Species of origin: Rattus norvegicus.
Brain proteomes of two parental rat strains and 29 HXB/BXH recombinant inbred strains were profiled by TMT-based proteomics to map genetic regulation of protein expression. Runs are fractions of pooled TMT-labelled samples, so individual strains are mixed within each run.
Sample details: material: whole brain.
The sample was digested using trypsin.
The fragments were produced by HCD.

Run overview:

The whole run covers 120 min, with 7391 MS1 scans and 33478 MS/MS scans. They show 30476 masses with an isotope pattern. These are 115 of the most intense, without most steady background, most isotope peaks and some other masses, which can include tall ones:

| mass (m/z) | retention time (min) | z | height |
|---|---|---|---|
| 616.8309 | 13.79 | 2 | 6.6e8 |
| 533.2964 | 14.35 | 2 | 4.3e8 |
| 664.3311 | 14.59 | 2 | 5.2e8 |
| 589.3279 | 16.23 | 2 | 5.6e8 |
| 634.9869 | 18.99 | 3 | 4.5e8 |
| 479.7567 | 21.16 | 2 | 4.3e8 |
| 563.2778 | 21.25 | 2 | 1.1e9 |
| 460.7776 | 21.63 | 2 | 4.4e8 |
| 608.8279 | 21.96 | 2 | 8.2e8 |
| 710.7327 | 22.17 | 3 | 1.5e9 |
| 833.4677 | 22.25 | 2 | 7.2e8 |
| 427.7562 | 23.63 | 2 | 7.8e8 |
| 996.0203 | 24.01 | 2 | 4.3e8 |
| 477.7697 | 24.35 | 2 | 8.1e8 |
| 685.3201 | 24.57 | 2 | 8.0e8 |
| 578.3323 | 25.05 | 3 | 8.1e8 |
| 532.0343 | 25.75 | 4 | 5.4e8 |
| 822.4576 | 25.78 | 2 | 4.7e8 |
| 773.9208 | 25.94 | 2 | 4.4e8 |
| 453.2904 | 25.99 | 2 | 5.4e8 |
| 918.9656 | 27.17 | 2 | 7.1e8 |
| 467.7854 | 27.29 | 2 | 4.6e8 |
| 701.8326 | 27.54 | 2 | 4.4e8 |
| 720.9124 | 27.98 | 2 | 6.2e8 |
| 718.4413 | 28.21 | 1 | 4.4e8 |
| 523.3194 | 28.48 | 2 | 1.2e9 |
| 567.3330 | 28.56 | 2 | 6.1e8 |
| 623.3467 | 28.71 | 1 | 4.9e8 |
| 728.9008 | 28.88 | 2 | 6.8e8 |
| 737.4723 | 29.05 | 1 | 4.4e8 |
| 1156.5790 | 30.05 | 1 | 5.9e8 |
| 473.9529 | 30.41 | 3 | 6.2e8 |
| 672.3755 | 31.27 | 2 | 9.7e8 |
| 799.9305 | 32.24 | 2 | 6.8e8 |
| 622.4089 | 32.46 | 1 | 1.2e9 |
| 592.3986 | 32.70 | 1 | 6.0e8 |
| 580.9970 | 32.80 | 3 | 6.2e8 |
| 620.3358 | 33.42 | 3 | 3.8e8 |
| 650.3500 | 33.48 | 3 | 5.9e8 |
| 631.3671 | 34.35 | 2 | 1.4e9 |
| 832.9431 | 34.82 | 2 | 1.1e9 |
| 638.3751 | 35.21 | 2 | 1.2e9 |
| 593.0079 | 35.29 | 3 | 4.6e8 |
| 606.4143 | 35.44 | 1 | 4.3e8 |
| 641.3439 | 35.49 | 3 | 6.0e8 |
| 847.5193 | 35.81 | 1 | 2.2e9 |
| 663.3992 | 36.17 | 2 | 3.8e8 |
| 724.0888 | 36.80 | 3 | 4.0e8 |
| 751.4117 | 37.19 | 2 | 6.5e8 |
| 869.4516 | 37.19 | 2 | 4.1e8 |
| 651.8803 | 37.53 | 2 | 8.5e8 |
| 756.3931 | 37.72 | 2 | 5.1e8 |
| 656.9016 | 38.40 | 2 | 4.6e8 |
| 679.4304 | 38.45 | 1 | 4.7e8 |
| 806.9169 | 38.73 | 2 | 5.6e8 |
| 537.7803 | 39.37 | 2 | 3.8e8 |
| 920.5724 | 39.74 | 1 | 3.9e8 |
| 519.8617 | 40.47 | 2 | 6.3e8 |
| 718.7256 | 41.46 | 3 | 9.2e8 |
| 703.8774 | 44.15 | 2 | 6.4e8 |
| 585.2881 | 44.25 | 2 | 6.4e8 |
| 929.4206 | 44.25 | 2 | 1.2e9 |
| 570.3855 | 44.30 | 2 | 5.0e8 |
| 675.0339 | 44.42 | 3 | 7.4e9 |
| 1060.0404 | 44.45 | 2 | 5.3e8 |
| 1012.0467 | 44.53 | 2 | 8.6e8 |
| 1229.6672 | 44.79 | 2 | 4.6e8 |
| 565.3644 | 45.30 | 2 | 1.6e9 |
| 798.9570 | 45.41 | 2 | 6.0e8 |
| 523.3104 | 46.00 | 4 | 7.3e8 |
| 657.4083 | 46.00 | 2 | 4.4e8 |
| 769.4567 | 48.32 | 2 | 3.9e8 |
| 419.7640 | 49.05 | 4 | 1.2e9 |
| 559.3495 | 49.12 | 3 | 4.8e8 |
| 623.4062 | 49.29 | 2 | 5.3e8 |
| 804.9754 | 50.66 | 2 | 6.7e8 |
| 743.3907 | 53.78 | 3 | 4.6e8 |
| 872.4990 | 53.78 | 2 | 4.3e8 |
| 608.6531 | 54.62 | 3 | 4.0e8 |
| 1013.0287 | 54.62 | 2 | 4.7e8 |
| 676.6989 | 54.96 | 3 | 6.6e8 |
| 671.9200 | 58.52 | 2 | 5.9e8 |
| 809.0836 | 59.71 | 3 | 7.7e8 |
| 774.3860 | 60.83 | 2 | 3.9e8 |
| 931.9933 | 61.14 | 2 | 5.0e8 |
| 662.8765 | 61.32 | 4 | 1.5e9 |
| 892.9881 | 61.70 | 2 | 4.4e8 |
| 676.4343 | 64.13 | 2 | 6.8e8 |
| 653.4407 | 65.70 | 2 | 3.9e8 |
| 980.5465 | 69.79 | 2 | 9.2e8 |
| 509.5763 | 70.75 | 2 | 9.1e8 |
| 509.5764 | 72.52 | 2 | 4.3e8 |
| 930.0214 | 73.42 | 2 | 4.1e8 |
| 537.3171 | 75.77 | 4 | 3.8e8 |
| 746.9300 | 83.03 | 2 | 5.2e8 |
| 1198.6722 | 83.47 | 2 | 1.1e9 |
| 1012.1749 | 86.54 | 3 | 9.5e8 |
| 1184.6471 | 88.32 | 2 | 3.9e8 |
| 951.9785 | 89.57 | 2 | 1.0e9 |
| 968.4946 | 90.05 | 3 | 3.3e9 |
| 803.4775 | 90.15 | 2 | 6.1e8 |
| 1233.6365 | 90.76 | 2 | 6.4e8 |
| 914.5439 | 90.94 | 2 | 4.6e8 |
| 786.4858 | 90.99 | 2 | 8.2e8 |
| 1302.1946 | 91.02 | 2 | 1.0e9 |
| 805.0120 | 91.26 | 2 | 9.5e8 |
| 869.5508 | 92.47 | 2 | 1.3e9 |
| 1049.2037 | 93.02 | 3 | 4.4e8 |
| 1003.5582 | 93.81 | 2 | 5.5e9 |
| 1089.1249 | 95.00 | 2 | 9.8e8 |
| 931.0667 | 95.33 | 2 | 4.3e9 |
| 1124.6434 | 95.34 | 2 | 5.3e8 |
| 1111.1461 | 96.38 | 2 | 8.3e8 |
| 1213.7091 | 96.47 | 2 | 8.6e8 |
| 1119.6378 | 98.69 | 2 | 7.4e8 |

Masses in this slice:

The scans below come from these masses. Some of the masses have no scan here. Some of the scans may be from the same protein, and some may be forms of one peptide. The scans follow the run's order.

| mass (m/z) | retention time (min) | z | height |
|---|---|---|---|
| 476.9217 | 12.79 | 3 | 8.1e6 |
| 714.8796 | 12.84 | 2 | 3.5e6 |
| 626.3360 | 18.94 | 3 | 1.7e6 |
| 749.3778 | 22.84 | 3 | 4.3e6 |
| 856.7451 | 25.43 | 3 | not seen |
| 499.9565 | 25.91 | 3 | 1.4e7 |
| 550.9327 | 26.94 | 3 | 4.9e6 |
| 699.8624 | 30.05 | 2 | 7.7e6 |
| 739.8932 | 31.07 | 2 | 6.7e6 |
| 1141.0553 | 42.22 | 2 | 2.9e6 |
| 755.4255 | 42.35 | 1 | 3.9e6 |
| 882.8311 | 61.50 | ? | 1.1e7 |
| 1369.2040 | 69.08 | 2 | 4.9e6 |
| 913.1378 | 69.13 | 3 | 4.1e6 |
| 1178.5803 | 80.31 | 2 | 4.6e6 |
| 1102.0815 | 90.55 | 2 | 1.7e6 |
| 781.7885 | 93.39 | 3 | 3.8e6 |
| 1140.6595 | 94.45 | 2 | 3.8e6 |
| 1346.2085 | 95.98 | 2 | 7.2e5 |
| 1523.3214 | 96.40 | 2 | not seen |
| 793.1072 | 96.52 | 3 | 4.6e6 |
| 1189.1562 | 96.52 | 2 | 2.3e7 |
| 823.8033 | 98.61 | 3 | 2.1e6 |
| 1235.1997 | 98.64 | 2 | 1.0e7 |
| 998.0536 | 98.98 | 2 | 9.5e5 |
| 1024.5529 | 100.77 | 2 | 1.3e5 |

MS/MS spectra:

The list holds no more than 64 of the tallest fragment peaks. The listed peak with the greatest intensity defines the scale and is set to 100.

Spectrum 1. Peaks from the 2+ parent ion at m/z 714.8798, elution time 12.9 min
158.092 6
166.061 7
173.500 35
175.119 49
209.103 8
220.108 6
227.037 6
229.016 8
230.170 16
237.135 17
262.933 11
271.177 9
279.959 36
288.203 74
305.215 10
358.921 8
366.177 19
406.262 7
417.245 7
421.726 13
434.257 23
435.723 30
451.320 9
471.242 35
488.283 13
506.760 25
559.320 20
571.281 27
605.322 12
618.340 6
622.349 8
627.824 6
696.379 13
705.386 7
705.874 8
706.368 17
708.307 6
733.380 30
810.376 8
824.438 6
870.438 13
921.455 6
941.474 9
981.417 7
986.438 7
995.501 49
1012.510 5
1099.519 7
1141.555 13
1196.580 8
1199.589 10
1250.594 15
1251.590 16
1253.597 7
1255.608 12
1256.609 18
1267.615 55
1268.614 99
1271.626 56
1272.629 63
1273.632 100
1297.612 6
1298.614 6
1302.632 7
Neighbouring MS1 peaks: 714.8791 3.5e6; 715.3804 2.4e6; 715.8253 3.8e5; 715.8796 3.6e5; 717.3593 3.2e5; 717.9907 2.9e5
Annotation:
- y1, 175.119
- y2, 288.203
- y3, 417.245
- y4, 488.283
- y5, 559.320
- y6, 696.379
- y7, 824.438
- y9, 995.501
- b1, 434.257
- b3, 605.322
- b4, 733.380
- b5, 870.438
- b5²⁺, 435.723
- b6, 941.474
- b6²⁺, 471.242
- b7, 1012.510
- b7²⁺, 506.760
- b8, 1141.555
- b8²⁺, 571.281
- b9²⁺, 627.824
- y1-NH3, 158.092
- y2-NH3, 271.177
- y8-NH3, 921.455
- a1, 406.262
- a4, 705.386
- prec-H2O²⁺, 705.874
- prec-NH3²⁺, 706.368
- internal-HA, 209.103
- whole tag, 305.215
Leading candidate: [TMTpro]-EGNQHAAELR
Posterior probability: 0.99
Other possibilities: none
Protein: Neurofibromin (Nf1, P97526)

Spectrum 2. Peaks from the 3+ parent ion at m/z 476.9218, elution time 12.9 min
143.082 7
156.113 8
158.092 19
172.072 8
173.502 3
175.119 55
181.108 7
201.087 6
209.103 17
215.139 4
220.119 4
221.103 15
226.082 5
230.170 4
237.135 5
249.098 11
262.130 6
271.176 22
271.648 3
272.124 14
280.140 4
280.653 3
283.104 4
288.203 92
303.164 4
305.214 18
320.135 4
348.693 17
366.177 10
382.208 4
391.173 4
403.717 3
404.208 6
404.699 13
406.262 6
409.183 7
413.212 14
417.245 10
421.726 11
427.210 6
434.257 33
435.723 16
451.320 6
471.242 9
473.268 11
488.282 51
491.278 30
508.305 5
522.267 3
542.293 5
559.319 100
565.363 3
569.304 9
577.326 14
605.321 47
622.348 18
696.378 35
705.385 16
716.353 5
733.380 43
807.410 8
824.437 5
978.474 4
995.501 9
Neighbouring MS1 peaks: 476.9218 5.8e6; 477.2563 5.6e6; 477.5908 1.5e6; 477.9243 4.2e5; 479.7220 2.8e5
The same neutral mass as scan 1, in a different charge state and at about the same time. The peaks in common include scan 1's y1, y2, y3, y4, y5, y6, y7 and y9.
Annotation:
- y1, 175.119
- y2, 288.203
- y3, 417.245
- y4, 488.282
- y5, 559.319
- y6, 696.378
- y6²⁺, 348.693
- y7, 824.437
- y9, 995.501
- b1, 434.257
- b2, 491.278
- b3, 605.321
- b4, 733.380
- b5²⁺, 435.723
- b6²⁺, 471.242
- y1-NH3, 158.092
- y2-NH3, 271.176
- y5-NH3, 542.293
- y5-NH3²⁺, 271.648
- y7-NH3, 807.410
- y7-H2O²⁺, 403.717
- y7-NH3²⁺, 404.208
- y9-NH3, 978.474
- b2-H2O, 473.268
- b4-NH3, 716.353
- b5-NH3²⁺, 427.210
- a1, 406.262
- a3, 577.326
- a4, 705.385
- internal-AA, 143.082
- internal-GN, 172.072
- internal-HA-CO, 181.108
- internal-AE, 201.087
- internal-HA, 209.103
- internal-AAE, 272.124
- internal-HAA, 280.140
- internal-HAAE, 409.183
- whole tag, 305.214
Leading candidate: [TMTpro]-EGNQHAAELR
Posterior probability: 0.99
Other possibilities: none
Protein: Neurofibromin (Nf1, P97526)

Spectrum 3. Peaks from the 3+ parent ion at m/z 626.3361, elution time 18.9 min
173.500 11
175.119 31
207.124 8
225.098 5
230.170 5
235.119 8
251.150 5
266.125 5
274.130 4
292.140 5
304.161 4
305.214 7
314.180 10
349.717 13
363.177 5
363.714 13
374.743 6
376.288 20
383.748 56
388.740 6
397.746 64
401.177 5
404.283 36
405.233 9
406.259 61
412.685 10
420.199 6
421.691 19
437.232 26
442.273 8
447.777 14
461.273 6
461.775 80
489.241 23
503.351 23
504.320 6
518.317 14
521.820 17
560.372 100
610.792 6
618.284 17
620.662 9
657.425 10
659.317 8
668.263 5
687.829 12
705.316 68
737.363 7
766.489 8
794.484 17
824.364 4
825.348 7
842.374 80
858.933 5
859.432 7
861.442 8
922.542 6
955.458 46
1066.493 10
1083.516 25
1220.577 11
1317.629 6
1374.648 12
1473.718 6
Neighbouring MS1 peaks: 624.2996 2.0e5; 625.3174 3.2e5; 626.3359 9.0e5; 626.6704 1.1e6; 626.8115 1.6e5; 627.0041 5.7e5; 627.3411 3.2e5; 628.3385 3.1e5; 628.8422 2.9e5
Annotation:
- y1, 175.119
- y2, 304.161
- y4, 489.241
- y5, 618.284
- y6, 705.316
- y7, 842.374
- y7²⁺, 421.691
- y8, 955.458
- y9, 1083.516
- y10, 1220.577
- y10²⁺, 610.792
- y11, 1317.629
- y11²⁺, 659.317
- y12, 1374.648
- y12²⁺, 687.829
- y13, 1473.718
- y13²⁺, 737.363
- b1, 404.283
- b2, 503.351
- b3, 560.372
- b4, 657.425
- b5, 794.484
- b5²⁺, 397.746
- b6, 922.542
- b6²⁺, 461.775
- b7²⁺, 518.317
- y3-NH3, 401.177
- y7-H2O, 824.364
- y7-NH3, 825.348
- y7-H2O²⁺, 412.685
- y9-NH3, 1066.493
- b5-H2O²⁺, 388.740
- a1, 376.288
- a5, 766.489
- prec-NH3³⁺, 620.662
- internal-PH-CO, 207.124
- internal-HS, 225.098
- internal-PH, 235.119
- internal-LH, 251.150
- internal-HQ, 266.125
- internal-GPH, 292.140
- internal-PHQ, 363.177
- internal-GPHQ, 420.199
- whole tag, 305.214
Leading candidate: [TMTpro]-VVGPHQLHSEANER
Posterior probability: 0.99
Other possibilities: none
Protein: Uncharacterized protein RGD1309188_predicted (Timm29, A6JNT6)

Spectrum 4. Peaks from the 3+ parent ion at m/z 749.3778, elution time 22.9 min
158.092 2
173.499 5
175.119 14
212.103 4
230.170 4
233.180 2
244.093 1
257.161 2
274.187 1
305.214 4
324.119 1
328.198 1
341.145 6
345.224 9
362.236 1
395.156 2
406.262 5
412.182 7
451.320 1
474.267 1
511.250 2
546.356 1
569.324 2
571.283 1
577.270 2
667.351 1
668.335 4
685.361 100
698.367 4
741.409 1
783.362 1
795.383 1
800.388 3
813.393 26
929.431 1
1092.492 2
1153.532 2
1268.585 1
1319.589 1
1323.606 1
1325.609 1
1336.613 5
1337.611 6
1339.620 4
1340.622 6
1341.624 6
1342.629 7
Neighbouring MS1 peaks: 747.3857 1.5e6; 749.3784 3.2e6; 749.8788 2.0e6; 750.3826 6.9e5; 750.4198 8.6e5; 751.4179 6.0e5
Annotation:
- y1, 175.119
- y2, 274.187
- y3, 345.224
- y4, 474.267
- y6, 685.361
- y7, 800.388
- y8, 929.431
- y9, 1092.492
- y11, 1340.622
- y1-NH3, 158.092
- y2-NH3, 257.161
- y3-NH3, 328.198
- y5-NH3, 571.283
- y6-H2O, 667.351
- y6-NH3, 668.335
- y7-NH3, 783.362
- internal-PN, 212.103
- internal-NE, 244.093
- internal-PNE, 341.145
- internal-PNEA, 412.182
- internal-PNEAV, 511.250
- whole tag, 305.214
- y11 13C, 1341.624
- y11 13C2, 1342.629
Leading candidate: [TMTpro]-IYIDPFTYEDPNEAVR
Posterior probability: 0.99
Other possibilities: none
Protein: Ephrin type-B receptor 1 (Ephb1, P09759)

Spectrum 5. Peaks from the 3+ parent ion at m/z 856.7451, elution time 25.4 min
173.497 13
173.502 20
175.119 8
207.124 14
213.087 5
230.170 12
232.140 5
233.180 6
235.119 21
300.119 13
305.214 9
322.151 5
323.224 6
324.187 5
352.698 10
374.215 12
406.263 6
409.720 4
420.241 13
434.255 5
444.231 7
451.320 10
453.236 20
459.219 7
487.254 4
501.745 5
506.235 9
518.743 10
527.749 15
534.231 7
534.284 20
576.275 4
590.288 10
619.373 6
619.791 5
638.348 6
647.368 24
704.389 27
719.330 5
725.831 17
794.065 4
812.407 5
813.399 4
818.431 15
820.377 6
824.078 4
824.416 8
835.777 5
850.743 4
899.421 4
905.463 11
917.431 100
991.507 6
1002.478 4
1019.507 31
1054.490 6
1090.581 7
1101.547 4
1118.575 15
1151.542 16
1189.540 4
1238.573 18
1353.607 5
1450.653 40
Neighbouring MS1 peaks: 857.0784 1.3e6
Annotation:
- y1, 175.119
- y2, 232.140
- y4, 374.215
- y6, 590.288
- y7, 719.330
- y8, 820.377
- y9, 917.431
- y9²⁺, 459.219
- y10, 1054.490
- y10²⁺, 527.749
- y11, 1151.542
- y11²⁺, 576.275
- y12, 1238.573
- y12²⁺, 619.791
- y13, 1353.607
- y14, 1450.653
- y14²⁺, 725.831
- b1, 420.241
- b2, 534.284
- b3, 647.368
- b4, 704.389
- b5, 818.431
- b6, 905.463
- b7, 1019.507
- b8, 1118.575
- y9-H2O, 899.421
- y10-H2O²⁺, 518.743
- b7-NH3, 1002.478
- b8-NH3, 1101.547
- a3, 619.373
- a7, 991.507
- a8, 1090.581
- prec-H2O³⁺, 850.743
- internal-PH-CO, 207.124
- internal-PD, 213.087
- internal-PH, 235.119
- internal-PDS, 300.119
- internal-SPH, 322.151
- internal-PDSPH, 534.231
- whole tag, 305.214
Leading candidate: [TMTpro]-DNLGNSNVPDSPHPTESEAAGR
Posterior probability: 0.99
Other possibilities: none
Protein: Melanoma inhibitory activity protein 2 (Mia2, A0A8I5ZSK4)

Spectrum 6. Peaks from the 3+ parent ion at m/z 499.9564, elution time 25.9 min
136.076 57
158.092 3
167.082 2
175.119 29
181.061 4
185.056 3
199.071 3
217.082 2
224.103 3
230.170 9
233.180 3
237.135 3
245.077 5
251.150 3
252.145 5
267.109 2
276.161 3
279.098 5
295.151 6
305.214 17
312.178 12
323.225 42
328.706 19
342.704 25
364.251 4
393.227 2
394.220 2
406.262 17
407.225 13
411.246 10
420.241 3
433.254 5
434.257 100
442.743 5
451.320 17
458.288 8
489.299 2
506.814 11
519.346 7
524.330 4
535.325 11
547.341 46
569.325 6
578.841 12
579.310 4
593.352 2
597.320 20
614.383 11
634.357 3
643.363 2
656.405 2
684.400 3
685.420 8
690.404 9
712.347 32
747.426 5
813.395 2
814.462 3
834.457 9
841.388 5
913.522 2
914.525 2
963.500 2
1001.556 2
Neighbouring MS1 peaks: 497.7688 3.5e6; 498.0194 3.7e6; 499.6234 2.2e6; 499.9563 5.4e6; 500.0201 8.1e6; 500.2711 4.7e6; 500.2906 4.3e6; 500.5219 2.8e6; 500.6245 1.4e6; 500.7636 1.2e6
Annotation:
- y1, 451.320
- y2, 614.383
- y3, 685.420
- y4, 814.462
- b1, 434.257
- b2, 547.341
- b3, 684.400
- b3²⁺, 342.704
- b4²⁺, 407.225
- b5²⁺, 442.743
- a1, 406.262
- a2, 519.346
- a3, 656.405
- internal-LH, 251.150
- internal-HE, 267.109
- imm. Y, 136.076
- whole tag, 305.214
Leading candidate: [TMTpro]-ELHEAYK[TMTpro]
Posterior probability: 0.98
Other possibilities: none
Protein: LIM and calponin homology domains 1 (Limch1, A0A8I5XVC5)

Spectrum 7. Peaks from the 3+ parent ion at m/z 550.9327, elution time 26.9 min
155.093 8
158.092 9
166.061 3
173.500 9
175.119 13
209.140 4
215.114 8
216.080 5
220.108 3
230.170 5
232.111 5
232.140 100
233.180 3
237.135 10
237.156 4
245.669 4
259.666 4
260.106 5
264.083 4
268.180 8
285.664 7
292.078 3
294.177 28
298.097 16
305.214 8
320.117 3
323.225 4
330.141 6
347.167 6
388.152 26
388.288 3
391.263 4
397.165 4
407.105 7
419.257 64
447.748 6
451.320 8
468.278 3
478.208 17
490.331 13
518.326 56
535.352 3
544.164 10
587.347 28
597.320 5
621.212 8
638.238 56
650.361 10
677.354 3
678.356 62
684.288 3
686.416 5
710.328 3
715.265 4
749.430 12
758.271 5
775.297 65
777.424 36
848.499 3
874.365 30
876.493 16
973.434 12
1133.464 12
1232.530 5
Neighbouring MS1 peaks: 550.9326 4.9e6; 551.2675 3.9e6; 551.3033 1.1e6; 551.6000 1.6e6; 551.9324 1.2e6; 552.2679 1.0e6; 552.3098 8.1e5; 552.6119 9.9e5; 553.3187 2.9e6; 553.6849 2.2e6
Annotation:
- y1, 175.119
- y2, 232.140
- y3, 347.167
- y4, 478.208
- y5, 638.238
- y6, 775.297
- y6²⁺, 388.152
- y7, 874.365
- y8, 973.434
- y9, 1133.464
- y10, 1232.530
- b1, 419.257
- b2, 518.326
- b3, 678.356
- b4, 777.424
- b5, 876.493
- b9²⁺, 710.328
- y1-NH3, 158.092
- y2-NH3, 215.114
- y3-NH3, 330.141
- y5-NH3, 621.212
- y6-NH3, 758.271
- a1, 391.263
- a2, 490.331
- a3, 650.361
- a4, 749.430
- a5, 848.499
- internal-VH-CO, 209.140
- internal-VC[Carbamidomethyl]-CO, 232.111
- internal-VH, 237.135
- internal-VC[Carbamidomethyl], 260.106
- internal-C[Carbamidomethyl]M-CO, 264.083
- internal-C[Carbamidomethyl]M, 292.078
- internal-HC[Carbamidomethyl], 298.097
- internal-VHC[Carbamidomethyl], 397.165
- internal-C[Carbamidomethyl]MD, 407.105
- internal-HC[Carbamidomethyl]MD, 544.164
- whole tag, 305.214
Leading candidate: [TMTpro]-NVC[Carbamidomethyl]VVHC[Carbamidomethyl]MDGR
Posterior probability: 0.99
Other possibilities: none
Protein: Cyclin-G-associated kinase (Gak, P97874)

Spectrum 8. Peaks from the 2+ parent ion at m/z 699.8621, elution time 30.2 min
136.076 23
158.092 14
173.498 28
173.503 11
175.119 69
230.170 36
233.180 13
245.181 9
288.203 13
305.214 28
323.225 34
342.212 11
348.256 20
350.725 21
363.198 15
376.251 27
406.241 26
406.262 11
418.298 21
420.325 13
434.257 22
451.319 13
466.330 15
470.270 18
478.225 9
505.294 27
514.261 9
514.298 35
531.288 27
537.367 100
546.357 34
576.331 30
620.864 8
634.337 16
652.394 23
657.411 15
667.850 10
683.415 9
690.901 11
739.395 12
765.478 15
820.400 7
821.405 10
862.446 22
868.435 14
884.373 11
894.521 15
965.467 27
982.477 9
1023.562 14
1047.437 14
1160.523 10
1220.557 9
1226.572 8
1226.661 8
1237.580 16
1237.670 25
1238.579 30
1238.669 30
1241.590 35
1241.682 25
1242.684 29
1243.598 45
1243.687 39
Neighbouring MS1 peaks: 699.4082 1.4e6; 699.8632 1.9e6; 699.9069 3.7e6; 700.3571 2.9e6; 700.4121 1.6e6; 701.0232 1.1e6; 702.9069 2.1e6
Annotation:
- y1, 175.119
- y4, 531.288
- y8, 965.467
- b1, 434.257
- b2, 505.294
- b3, 576.331
- b4, 739.395
- b5, 868.435
- b6, 982.477
- y1-NH3, 158.092
- y4-NH3, 514.261
- a1, 406.262
- imm. Y, 136.076
- whole tag, 305.214
Leading candidate: [TMTpro]-EAAYENLER
Posterior probability: 0.99
Other possibilities: none
Protein: Melanoma inhibitory activity protein 2 (Mia2, A0A8I5ZSK4)

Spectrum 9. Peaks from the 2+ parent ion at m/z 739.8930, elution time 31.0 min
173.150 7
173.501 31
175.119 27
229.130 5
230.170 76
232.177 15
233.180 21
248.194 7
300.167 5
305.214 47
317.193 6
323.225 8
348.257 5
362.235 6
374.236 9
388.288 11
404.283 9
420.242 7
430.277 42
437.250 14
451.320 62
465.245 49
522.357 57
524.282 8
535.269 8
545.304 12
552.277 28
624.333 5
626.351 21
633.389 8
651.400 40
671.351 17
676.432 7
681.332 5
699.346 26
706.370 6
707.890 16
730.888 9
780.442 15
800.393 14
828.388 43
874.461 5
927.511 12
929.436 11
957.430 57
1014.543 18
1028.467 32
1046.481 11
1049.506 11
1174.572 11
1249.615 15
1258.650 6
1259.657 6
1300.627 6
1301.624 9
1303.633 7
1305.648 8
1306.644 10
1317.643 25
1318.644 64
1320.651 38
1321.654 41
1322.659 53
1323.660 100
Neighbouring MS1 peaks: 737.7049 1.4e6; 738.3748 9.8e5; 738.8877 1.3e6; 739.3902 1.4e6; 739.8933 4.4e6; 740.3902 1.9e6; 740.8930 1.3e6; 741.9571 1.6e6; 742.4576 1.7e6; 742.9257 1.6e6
Annotation:
- y1, 451.320
- y2, 522.357
- y3, 651.400
- y4, 780.442
- y5, 927.511
- y6, 1014.543
- b1, 465.245
- b2, 552.277
- b3, 699.346
- b4, 828.388
- b5, 957.430
- b6, 1028.467
- y3-H2O, 633.389
- b3-H2O, 681.332
- a1, 437.250
- a2, 524.282
- a3, 671.351
- a4, 800.393
- a5, 929.436
- prec-H2O²⁺, 730.888
- whole tag, 305.214
Leading candidate: [TMTpro]-C[Carbamidomethyl]SFEEAK[TMTpro]
Posterior probability: 0.99
Other possibilities: none
Protein: Serine/threonine-protein phosphatase 2B catalytic subunit beta isoform (Ppp3cb, P20651)

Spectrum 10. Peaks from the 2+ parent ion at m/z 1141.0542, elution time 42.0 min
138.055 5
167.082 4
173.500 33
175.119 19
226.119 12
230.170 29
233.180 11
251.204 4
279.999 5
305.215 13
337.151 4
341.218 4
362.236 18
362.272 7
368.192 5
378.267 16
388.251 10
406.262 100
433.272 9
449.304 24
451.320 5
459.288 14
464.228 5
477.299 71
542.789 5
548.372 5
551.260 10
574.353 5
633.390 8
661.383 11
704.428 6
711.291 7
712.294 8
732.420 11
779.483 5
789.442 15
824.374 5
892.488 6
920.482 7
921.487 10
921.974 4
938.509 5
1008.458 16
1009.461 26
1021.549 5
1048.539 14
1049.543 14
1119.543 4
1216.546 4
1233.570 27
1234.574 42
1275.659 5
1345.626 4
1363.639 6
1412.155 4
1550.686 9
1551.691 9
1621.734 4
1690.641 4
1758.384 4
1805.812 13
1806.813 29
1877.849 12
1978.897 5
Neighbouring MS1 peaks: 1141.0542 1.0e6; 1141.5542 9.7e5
Annotation:
- y1, 175.119
- y4, 464.228
- y5, 551.260
- y6, 711.291
- y7, 824.374
- y9, 1008.458
- y11, 1233.570
- b1, 406.262
- b2, 477.299
- b3, 574.353
- b4, 661.383
- b5, 732.420
- b6, 789.442
- b7, 920.482
- b8, 1048.539
- y11-NH3, 1216.546
- b2-H2O, 459.288
- a1, 378.267
- a2, 449.304
- a4, 633.390
- a5, 704.428
- a7, 892.488
- internal-QP, 226.119
- whole tag, 305.215
- b8 13C, 1049.543
Leading candidate: [TMTpro]-TAPSAGMQPQPSLC[Carbamidomethyl]SSAMR
Posterior probability: 0.99
Other possibilities: none
Protein: calcium/calmodulin-dependent protein kinase (Camk2g, F1M3F8)

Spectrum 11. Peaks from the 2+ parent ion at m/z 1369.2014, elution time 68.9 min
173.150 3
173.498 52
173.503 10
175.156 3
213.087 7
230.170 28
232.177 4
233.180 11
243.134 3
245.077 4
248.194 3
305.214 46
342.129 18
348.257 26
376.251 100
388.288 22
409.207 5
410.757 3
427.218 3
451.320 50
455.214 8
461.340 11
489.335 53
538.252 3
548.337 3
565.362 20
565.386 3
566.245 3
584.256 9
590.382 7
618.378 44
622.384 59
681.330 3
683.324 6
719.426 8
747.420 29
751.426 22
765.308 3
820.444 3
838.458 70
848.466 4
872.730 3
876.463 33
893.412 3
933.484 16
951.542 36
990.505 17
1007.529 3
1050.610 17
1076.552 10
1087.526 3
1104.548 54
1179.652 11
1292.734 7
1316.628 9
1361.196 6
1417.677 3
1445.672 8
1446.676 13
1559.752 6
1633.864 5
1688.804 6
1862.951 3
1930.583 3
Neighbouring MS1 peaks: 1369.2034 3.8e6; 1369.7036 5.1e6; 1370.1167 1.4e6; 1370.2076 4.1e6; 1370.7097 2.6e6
Annotation:
- y1, 451.320
- y2, 565.362
- y3, 622.384
- y4, 751.426
- y5, 838.458
- y6, 951.542
- y7, 1050.610
- y8, 1179.652
- y9, 1292.734
- y12, 1633.864
- b1, 376.251
- b2, 489.335
- b3, 618.378
- b4, 747.420
- b5, 876.463
- b6, 933.484
- b7, 990.505
- b8, 1104.548
- b10, 1316.628
- b11, 1445.672
- y2-NH3, 548.337
- y5-H2O, 820.444
- b8-NH3, 1087.526
- a1, 348.257
- a2, 461.340
- a3, 590.382
- a4, 719.426
- a5, 848.466
- a8, 1076.552
- a11, 1417.677
- internal-PD, 213.087
- internal-IE, 243.134
- internal-DE, 245.077
- internal-PDE, 342.129
- internal-PDEI, 455.214
- internal-PDEIE, 584.256
- internal-PDEIEV, 683.324
- whole tag, 305.214
- b11 13C, 1446.676
Leading candidate: [TMTpro]-AIEEEGGNPDEIEVISEGNK[TMTpro]
Posterior probability: 0.99
Other possibilities: none
Protein: Scaffold attachment factor B1 (Safb, O88453)

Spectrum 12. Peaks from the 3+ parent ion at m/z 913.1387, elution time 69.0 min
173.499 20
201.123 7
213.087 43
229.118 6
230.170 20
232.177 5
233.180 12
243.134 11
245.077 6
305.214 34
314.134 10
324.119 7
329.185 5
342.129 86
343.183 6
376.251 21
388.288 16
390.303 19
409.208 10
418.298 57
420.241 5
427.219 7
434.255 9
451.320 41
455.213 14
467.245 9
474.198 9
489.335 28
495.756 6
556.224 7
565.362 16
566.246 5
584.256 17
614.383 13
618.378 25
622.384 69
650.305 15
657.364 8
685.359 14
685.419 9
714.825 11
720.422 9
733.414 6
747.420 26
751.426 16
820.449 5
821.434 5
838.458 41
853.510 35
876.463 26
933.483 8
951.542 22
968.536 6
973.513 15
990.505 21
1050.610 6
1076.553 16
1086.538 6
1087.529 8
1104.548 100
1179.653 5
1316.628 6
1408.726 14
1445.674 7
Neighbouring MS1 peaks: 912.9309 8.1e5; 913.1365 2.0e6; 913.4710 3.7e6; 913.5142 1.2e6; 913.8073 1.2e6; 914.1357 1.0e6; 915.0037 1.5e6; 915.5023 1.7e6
The same neutral mass as scan 11, at another charge and at about the same time. Recurring here: that scan's y1, y2, y3, y4, y5, y6, y7 and y8.
Annotation:
- y1, 451.320
- y2, 565.362
- y3, 622.384
- y4, 751.426
- y5, 838.458
- y6, 951.542
- y7, 1050.610
- y8, 1179.653
- b1, 376.251
- b2, 489.335
- b3, 618.378
- b4, 747.420
- b5, 876.463
- b6, 933.483
- b7, 990.505
- b8, 1104.548
- b10, 1316.628
- b11, 1445.674
- y4-H2O, 733.414
- y5-H2O, 820.449
- y5-NH3, 821.434
- b8-H2O, 1086.538
- b8-NH3, 1087.529
- a8, 1076.553
- internal-IS, 201.123
- internal-PD, 213.087
- internal-EV, 229.118
- internal-IE, 243.134
- internal-DE, 245.077
- internal-PDE-H2O, 324.119
- internal-PDE, 342.129
- internal-PDEI, 455.213
- internal-PDEIE, 584.256
- whole tag, 305.214
Leading candidate: [TMTpro]-AIEEEGGNPDEIEVISEGNK[TMTpro]
Posterior probability: 0.99
Other possibilities: none
Protein: Scaffold attachment factor B1 (Safb, O88453)

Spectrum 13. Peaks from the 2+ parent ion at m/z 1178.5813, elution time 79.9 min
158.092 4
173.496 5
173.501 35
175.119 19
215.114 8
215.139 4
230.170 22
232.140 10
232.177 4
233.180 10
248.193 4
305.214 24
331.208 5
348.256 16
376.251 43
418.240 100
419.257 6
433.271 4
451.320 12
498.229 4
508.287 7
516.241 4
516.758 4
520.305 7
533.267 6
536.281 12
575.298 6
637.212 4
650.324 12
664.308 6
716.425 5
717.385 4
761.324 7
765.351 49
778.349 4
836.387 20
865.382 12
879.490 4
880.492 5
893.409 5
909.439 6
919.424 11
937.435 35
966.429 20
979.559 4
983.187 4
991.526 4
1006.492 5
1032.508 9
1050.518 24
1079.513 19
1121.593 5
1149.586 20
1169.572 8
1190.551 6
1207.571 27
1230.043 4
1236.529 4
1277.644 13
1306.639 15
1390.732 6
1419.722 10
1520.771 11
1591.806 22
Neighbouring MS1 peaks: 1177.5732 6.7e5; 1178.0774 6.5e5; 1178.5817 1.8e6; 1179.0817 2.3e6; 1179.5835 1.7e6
Annotation:
- y1, 175.119
- y2, 232.140
- y3, 331.208
- y4, 418.240
- y5, 533.267
- y6, 664.308
- y7, 778.349
- y8, 865.382
- y9, 966.429
- y10, 1079.513
- y11, 1207.571
- y12, 1306.639
- y13, 1419.722
- y14, 1520.771
- y15, 1591.806
- b1, 376.251
- b2, 536.281
- b3, 650.324
- b4, 765.351
- b5, 836.387
- b6, 937.435
- b7, 1050.518
- b8, 1149.586
- b9, 1277.644
- b10, 1390.732
- y1-NH3, 158.092
- y2-NH3, 215.114
- y5-NH3, 516.241
- y7-NH3, 761.324
- y11-NH3, 1190.551
- b6-H2O, 919.424
- b7-H2O, 1032.508
- a1, 348.256
- a2, 508.287
- a6, 909.439
- a8, 1121.593
- prec-H2O²⁺, 1169.572
- internal-TL, 215.139
- whole tag, 305.214
Leading candidate: [TMTpro]-AC[Carbamidomethyl]NDATLVQITSNMDSVGR
Posterior probability: 0.99
Other possibilities: none
Protein: Guanine nucleotide-binding protein subunit beta-4 (Gnb4, O35353)

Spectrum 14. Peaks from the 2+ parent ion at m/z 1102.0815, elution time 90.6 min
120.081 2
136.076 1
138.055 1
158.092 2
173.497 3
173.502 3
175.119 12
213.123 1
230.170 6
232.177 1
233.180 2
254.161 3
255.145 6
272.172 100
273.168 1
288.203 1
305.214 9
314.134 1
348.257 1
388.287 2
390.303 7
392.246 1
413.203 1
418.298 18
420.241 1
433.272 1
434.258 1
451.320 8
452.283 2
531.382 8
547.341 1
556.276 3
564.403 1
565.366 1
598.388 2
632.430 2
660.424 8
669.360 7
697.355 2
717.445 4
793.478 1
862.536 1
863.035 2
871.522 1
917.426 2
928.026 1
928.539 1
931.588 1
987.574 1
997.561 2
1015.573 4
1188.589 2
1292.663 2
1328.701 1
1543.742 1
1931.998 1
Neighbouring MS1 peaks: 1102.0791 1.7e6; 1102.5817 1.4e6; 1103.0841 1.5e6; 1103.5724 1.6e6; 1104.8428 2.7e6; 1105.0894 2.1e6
Annotation:
- y1, 175.119
- y2, 272.172
- y10, 1188.589
- y15, 1543.742
- b1, 418.298
- b2, 531.382
- b3, 660.424
- b4, 717.445
- b6, 871.522
- b7, 928.539
- b8, 1015.573
- b11, 1328.701
- b16, 1931.998
- y1-NH3, 158.092
- y2-H2O, 254.161
- y2-NH3, 255.145
- b8-H2O, 997.561
- a1, 390.303
- a3, 632.430
- a8, 987.574
- internal-PSE, 314.134
- internal-PSEV, 413.203
- imm. F, 120.081
- whole tag, 305.214
Leading candidate: [TMTpro]-LLEGPGGSPSEVFEIDPR
Posterior probability: 0.99
Other possibilities: none
Protein: Cadherin EGF LAG seven-pass G-type receptor 2 (Celsr2, A6HV01)

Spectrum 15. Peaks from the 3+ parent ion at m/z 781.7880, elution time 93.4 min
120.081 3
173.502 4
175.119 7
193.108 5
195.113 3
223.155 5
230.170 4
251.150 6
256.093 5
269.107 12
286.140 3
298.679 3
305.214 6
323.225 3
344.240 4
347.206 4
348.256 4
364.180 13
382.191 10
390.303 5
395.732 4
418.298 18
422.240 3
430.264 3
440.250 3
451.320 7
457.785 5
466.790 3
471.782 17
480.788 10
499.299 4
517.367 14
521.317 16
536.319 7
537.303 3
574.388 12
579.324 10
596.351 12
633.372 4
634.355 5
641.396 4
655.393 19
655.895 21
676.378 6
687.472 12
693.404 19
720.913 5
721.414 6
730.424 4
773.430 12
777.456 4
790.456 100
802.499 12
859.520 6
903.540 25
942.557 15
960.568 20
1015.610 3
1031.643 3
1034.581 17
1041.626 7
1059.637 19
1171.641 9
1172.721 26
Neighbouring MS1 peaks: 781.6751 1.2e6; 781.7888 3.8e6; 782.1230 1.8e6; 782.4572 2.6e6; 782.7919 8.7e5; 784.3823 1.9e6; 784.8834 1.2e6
Annotation:
- y1, 175.119
- y4, 499.299
- y5, 596.351
- y5²⁺, 298.679
- y6, 693.404
- y6²⁺, 347.206
- y7, 790.456
- y7²⁺, 395.732
- y8, 903.540
- y9, 1034.581
- y10, 1171.641
- b1, 418.298
- b2, 517.367
- b3, 574.388
- b4, 687.472
- b5, 802.499
- b6, 859.520
- b7, 960.568
- b8, 1059.637
- b9, 1172.721
- b10²⁺, 655.393
- b11²⁺, 720.913
- b12²⁺, 777.456
- y5-NH3, 579.324
- y6-NH3, 676.378
- y7-NH3, 773.430
- y11-NH3²⁺, 634.355
- b7-H2O, 942.557
- b8-H2O, 1041.626
- a1, 390.303
- a8, 1031.643
- internal-PP, 195.113
- internal-IH-CO, 223.155
- internal-IH, 251.150
- internal-HM, 269.107
- internal-GLD, 286.140
- internal-IHM, 382.191
- internal-PPVQ, 422.240
- whole tag, 305.214
- b10²⁺ 13C, 655.895
- b11²⁺ 13C, 721.414
Leading candidate: [TMTpro]-LVGLDGTVIHMLPPPPVQR
Posterior probability: 0.99
Other possibilities: none
Protein: Inactive tyrosine-protein kinase PEAK1 (Peak1, D4A563)

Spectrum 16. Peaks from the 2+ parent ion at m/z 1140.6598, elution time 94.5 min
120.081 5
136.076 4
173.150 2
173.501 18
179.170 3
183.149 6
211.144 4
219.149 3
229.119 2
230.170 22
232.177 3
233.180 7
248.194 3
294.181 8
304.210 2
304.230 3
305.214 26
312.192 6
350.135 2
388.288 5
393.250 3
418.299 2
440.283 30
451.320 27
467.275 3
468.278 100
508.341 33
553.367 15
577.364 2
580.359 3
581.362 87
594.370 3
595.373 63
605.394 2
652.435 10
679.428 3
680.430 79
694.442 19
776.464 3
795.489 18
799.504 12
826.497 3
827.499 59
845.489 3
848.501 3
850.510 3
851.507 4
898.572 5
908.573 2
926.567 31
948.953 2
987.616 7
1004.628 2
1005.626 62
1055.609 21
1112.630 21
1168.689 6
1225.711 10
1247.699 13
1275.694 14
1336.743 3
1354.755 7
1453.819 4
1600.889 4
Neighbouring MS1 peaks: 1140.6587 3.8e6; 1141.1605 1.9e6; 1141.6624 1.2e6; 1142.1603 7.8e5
Annotation:
- y1, 451.320
- y2, 508.341
- y3, 595.373
- y4, 694.442
- y5, 795.489
- y6, 908.573
- y7, 1005.626
- y8, 1168.689
- y9, 1225.711
- y10, 1354.755
- y11, 1453.819
- y12, 1600.889
- b1, 468.278
- b2, 581.362
- b3, 680.430
- b4, 827.499
- b5, 926.567
- b6, 1055.609
- b7, 1112.630
- b8, 1275.694
- y3-H2O, 577.364
- y7-H2O, 987.616
- y10-H2O, 1336.743
- a1, 440.283
- a2, 553.367
- a3, 652.435
- a4, 799.504
- a5, 898.572
- a8, 1247.699
- internal-PL-CO, 183.149
- internal-PL, 211.144
- internal-VE, 229.119
- internal-PLT-H2O, 294.181
- internal-PLT, 312.192
- internal-EGY, 350.135
- imm. F, 120.081
- imm. Y, 136.076
- whole tag, 305.214
Leading candidate: [TMTpro]-YIVFVEGYPLTVSGK[TMTpro]
Posterior probability: 0.99
Other possibilities: none
Protein: Medium-chain acyl-CoA ligase ACSF2, mitochondrial (Acsf2, Q499N5)

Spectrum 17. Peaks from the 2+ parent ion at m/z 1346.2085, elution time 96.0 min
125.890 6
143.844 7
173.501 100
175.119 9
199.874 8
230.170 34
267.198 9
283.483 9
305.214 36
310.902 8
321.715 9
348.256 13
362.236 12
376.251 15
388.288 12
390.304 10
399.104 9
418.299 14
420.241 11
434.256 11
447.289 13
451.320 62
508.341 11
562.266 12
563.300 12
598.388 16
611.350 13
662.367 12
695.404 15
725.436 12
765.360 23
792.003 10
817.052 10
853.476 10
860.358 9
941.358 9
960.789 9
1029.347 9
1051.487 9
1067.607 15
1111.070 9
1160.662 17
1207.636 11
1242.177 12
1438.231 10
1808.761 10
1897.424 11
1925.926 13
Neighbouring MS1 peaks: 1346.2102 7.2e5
Annotation:
- y1, 451.320
- y2, 611.350
- y4, 853.476
- y6, 1067.607
- b1, 434.256
- b2, 563.300
- b4, 765.360
- b7, 1051.487
- whole tag, 305.214
Leading candidate: [TMTpro]-EESDTGQAEFLLLTELC[Carbamidomethyl]K[TMTpro]
Posterior probability: 0.90
Other possibilities: none
Protein: Cyclin-G-associated kinase (Gak, P97874)

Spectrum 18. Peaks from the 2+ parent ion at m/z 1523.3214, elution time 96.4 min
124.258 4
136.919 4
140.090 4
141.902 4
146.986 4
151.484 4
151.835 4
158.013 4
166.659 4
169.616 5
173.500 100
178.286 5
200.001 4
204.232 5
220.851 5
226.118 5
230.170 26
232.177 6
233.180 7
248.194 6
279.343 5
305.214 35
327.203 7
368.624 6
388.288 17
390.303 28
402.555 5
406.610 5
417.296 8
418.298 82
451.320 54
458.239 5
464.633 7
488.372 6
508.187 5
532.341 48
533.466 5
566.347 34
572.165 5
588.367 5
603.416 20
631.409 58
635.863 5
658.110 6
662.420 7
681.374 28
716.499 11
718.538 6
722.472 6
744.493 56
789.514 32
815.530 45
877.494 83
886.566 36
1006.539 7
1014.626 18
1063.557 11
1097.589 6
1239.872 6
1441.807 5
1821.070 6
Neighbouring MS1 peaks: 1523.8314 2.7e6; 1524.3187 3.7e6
Annotation:
- y1, 451.320
- y2, 566.347
- y3, 681.374
- y5, 877.494
- y6, 1006.539
- y7, 1063.557
- b1, 418.298
- b2, 532.341
- b3, 631.409
- b4, 744.493
- b5, 815.530
- b6, 886.566
- b7, 1014.626
- a1, 390.303
- a3, 603.416
- a4, 716.499
- internal-NVL, 327.203
- whole tag, 305.214
Leading candidate: [TMTpro]-INVLAAQYQSLLNSYGEPVDDK[TMTpro]
Posterior probability: 0.99
Other possibilities: none
Protein: Dynamin-1-like protein (Dnm1l, O35303)

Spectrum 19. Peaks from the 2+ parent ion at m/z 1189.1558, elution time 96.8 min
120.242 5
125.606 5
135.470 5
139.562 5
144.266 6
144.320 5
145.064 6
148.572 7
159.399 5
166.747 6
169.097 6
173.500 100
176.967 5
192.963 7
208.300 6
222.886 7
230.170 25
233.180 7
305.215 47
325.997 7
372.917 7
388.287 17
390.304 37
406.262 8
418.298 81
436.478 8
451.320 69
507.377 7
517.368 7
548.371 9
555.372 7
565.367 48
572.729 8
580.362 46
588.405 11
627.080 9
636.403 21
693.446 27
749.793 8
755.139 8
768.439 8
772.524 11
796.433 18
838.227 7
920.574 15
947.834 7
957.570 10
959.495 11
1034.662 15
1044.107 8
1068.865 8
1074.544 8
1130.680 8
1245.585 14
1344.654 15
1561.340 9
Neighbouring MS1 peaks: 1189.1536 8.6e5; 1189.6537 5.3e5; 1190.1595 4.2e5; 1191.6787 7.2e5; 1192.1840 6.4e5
Annotation:
- y1, 451.320
- y2, 580.362
- y3, 693.446
- y5, 920.574
- b1, 418.298
- b2, 565.367
- b3, 636.403
- b4, 796.433
- b5, 959.495
- b8, 1245.585
- b9, 1344.654
- a1, 390.304
- a4, 768.439
- whole tag, 305.215
Leading candidate: [TMTpro]-LFAC[Carbamidomethyl]YNDGVINLLEK[TMTpro]
Posterior probability: 0.99
Other possibilities: none
Protein: Clathrin coat assembly protein AP180 (Snap91, Q05140)

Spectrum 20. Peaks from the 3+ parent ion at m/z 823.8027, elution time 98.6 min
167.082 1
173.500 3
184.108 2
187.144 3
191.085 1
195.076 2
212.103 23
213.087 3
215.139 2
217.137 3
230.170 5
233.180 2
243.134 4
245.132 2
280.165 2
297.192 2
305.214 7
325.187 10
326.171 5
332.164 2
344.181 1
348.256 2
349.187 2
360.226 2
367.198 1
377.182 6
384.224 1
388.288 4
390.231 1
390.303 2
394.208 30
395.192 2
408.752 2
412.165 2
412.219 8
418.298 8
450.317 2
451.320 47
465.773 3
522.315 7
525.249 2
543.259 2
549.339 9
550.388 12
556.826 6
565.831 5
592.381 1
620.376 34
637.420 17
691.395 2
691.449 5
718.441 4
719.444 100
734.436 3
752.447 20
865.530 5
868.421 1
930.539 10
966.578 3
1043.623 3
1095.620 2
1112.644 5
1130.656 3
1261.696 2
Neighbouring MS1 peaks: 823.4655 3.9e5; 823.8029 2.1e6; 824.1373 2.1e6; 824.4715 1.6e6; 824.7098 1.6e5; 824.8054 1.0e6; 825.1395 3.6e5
Annotation:
- y1, 451.320
- y2, 550.388
- y3, 637.420
- y4, 752.447
- y5, 865.530
- y6, 966.578
- y7, 1095.620
- b1, 418.298
- b2, 549.339
- b3, 620.376
- b4, 719.444
- b6, 930.539
- b7, 1043.623
- b8, 1130.656
- b9, 1261.696
- y4-H2O, 734.436
- b8-H2O, 1112.644
- a1, 390.303
- a3, 592.381
- a4, 691.449
- internal-PN-CO, 184.108
- internal-TI-CO, 187.144
- internal-PN, 212.103
- internal-TI, 215.139
- internal-ML-CO, 217.137
- internal-LE, 243.134
- internal-ML, 245.132
- internal-PNL, 325.187
- internal-LET-H2O, 326.171
- internal-LSM, 332.164
- internal-LET, 344.181
- internal-PNLS, 412.219
- internal-PNLSM, 543.259
- whole tag, 305.214
Leading candidate: [TMTpro]-LMAVPNLSMLETIDSVK[TMTpro]
Posterior probability: 0.99
Other possibilities: none
Protein: Pyridoxal phosphate homeostasis protein (Plpbp, A0ABK0LN13)

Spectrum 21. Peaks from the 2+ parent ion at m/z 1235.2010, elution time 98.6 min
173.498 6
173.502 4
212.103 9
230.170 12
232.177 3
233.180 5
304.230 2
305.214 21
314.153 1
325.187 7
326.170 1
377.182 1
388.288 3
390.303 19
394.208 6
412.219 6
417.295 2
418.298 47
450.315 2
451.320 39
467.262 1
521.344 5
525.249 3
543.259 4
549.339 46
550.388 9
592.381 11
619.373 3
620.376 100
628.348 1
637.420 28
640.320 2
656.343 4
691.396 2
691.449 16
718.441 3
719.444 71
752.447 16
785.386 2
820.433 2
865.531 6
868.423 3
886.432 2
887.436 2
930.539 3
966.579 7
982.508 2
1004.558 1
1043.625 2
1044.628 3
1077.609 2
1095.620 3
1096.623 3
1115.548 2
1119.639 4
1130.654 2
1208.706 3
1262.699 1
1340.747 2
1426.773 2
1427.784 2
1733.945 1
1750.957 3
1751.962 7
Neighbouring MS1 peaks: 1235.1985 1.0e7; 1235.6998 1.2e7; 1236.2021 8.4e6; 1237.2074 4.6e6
The same neutral mass as scan 20, at another charge and at about the same time. Recurring here: that scan's b8, y1, y2, y3, y4, y5, y6 and y7.
Annotation:
- y1, 451.320
- y2, 550.388
- y3, 637.420
- y4, 752.447
- y5, 865.531
- y6, 966.579
- y7, 1095.620
- y8, 1208.706
- y10, 1426.773
- y13, 1750.957
- b1, 418.298
- b2, 549.339
- b3, 620.376
- b4, 719.444
- b6, 930.539
- b7, 1043.625
- b8, 1130.654
- y7-H2O, 1077.609
- y13-NH3, 1733.945
- a1, 390.303
- a2, 521.344
- a3, 592.381
- a4, 691.449
- internal-PN, 212.103
- internal-PNL, 325.187
- internal-PNLS, 412.219
- internal-PNLSM, 543.259
- internal-PNLSML, 656.343
- whole tag, 305.214
- b7 13C, 1044.628
- y7 13C, 1096.623
- y10 13C, 1427.784
Leading candidate: [TMTpro]-LMAVPNLSMLETIDSVK[TMTpro]
Posterior probability: 0.99
Other possibilities: none
Protein: Pyridoxal phosphate homeostasis protein (Plpbp, A0ABK0LN13)

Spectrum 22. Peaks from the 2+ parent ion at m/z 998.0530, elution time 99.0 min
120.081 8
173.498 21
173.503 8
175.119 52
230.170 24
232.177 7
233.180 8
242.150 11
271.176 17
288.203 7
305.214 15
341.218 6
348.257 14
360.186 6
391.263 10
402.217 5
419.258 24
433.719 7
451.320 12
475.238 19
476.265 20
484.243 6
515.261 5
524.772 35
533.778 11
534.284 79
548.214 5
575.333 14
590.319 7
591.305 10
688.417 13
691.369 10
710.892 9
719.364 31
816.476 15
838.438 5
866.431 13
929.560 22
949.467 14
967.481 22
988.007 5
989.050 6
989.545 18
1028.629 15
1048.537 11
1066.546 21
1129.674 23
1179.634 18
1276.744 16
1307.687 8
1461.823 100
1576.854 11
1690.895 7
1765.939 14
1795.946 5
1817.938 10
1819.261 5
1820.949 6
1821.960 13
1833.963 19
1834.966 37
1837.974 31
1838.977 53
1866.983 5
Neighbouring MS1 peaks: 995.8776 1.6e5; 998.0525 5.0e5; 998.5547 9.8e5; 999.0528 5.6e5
Annotation:
- y1, 175.119
- y2, 288.203
- y4, 476.265
- y5, 575.333
- y6, 688.417
- y7, 816.476
- y8, 929.560
- y9, 1028.629
- y10, 1129.674
- y11, 1276.744
- y13, 1461.823
- b1, 419.258
- b2, 534.284
- b3, 591.305
- b4, 719.364
- b5, 866.431
- b6, 967.481
- b7, 1066.546
- b8, 1179.634
- b9, 1307.687
- b12, 1576.854
- y2-NH3, 271.176
- y3-NH3, 402.217
- b6-H2O, 949.467
- b7-H2O, 1048.537
- a1, 391.263
- a4, 691.369
- a5, 838.438
- prec-H2O²⁺, 989.050
- prec-NH3²⁺, 989.545
- internal-IQ, 242.150
- internal-VIQ, 341.218
- imm. F, 120.081
- whole tag, 305.214
Leading candidate: [TMTpro]-NDGQFTVIQLVGMLR
Posterior probability: 0.99
Other possibilities: none
Protein: Ephrin type-B receptor 1 (Ephb1, P09759) (or a close relative)

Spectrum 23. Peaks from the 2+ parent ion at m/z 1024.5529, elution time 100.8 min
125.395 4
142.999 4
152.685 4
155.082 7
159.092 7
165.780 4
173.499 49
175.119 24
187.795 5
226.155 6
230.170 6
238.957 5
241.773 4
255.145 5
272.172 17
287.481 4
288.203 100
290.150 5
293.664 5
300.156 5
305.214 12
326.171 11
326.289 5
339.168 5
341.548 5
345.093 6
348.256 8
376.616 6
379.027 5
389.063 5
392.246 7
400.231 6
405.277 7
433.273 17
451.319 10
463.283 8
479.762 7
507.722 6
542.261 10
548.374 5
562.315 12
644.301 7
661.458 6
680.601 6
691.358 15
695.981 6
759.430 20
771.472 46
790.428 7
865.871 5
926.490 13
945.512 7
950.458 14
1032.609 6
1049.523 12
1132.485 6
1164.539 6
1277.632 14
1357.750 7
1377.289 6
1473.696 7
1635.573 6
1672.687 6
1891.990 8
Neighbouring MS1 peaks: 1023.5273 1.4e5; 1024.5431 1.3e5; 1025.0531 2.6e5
Annotation:
- y1, 175.119
- y2, 288.203
- y7, 771.472
- y12, 1357.750
- b1, 433.273
- b2, 562.315
- b3, 691.358
- b4, 790.428
- b5, 950.458
- b6, 1049.523
- b8, 1277.632
- a1, 405.277
- internal-IDA, 300.156
- whole tag, 305.214
Leading candidate: [TMTpro]-QEEVC[Carbamidomethyl]VIDALLADIR
Posterior probability: 0.99
Other possibilities: none
Protein: Inverted formin 2 (Inf2, A0ABK0LVR6)

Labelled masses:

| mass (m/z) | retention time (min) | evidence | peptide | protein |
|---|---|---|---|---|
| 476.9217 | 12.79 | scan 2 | [TMTpro]-EGNQHAAELR | Nf1 |
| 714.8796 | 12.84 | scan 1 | [TMTpro]-EGNQHAAELR | Nf1 |
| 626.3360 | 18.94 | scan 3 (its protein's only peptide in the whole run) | [TMTpro]-VVGPHQLHSEANER | Timm29 (rests on one peptide) |
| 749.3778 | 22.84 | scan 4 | [TMTpro]-IYIDPFTYEDPNEAVR | Ephb1 |
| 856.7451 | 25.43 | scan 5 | [TMTpro]-DNLGNSNVPDSPHPTESEAAGR | Mia2 |
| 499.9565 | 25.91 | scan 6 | [TMTpro]-ELHEAYK[TMTpro] | Limch1 |
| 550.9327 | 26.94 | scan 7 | [TMTpro]-NVC[Carbamidomethyl]VVHC[Carbamidomethyl]MDGR | Gak |
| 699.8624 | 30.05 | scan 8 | [TMTpro]-EAAYENLER | Mia2 |
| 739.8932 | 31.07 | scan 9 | [TMTpro]-C[Carbamidomethyl]SFEEAK[TMTpro] | Ppp3cb |
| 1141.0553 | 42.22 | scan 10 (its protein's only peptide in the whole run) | [TMTpro]-TAPSAGMQPQPSLC[Carbamidomethyl]SSAMR | Camk2g (rests on one peptide) |
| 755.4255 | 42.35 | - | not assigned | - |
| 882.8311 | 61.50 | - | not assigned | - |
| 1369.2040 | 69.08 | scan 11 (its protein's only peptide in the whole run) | [TMTpro]-AIEEEGGNPDEIEVISEGNK[TMTpro] | Safb (rests on one peptide) |
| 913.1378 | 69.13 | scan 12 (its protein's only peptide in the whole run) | [TMTpro]-AIEEEGGNPDEIEVISEGNK[TMTpro] | Safb (rests on one peptide) |
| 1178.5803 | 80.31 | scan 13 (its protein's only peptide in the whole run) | [TMTpro]-AC[Carbamidomethyl]NDATLVQITSNMDSVGR | Gnb4 (rests on one peptide) |
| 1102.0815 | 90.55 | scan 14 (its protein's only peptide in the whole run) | [TMTpro]-LLEGPGGSPSEVFEIDPR | Celsr2 (rests on one peptide) |
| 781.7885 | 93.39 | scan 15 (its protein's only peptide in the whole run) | [TMTpro]-LVGLDGTVIHMLPPPPVQR | Peak1 (rests on one peptide) |
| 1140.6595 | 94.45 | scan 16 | [TMTpro]-YIVFVEGYPLTVSGK[TMTpro] | Acsf2 |
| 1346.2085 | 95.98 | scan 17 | [TMTpro]-EESDTGQAEFLLLTELC[Carbamidomethyl]K[TMTpro] | Gak |
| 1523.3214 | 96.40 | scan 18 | [TMTpro]-INVLAAQYQSLLNSYGEPVDDK[TMTpro] | Dnm1l |
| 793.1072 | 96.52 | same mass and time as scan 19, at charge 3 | [TMTpro]-LFAC[Carbamidomethyl]YNDGVINLLEK[TMTpro] | Snap91 |
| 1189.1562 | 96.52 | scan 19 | [TMTpro]-LFAC[Carbamidomethyl]YNDGVINLLEK[TMTpro] | Snap91 |
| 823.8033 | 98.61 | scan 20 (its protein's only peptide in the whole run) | [TMTpro]-LMAVPNLSMLETIDSVK[TMTpro] | Plpbp (rests on one peptide) |
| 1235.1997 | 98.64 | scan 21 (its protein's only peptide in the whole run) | [TMTpro]-LMAVPNLSMLETIDSVK[TMTpro] | Plpbp (rests on one peptide) |
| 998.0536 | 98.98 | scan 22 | [TMTpro]-NDGQFTVIQLVGMLR | Ephb1 (or a close relative) |
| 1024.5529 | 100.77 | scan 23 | [TMTpro]-QEEVC[Carbamidomethyl]VIDALLADIR | Inf2 |

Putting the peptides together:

- Scans 4 and 22: 2 peptides of Ephrin type-B receptor 1 (Ephb1, P09759). These scans cover residues 593-608 and 712-726 of its 984 residues. 1 of the peptides could also come from a close relative.
- Scans 5 and 8: 2 peptides of Melanoma inhibitory activity protein 2 (Mia2, A0A8I5ZSK4). These scans cover residues 732-740 and 1270-1291 of its 1405 residues.
- Scans 7 and 17: 2 peptides of Cyclin-G-associated kinase (Gak, P97874). These scans cover residues 110-127 and 500-510 of its 1305 residues.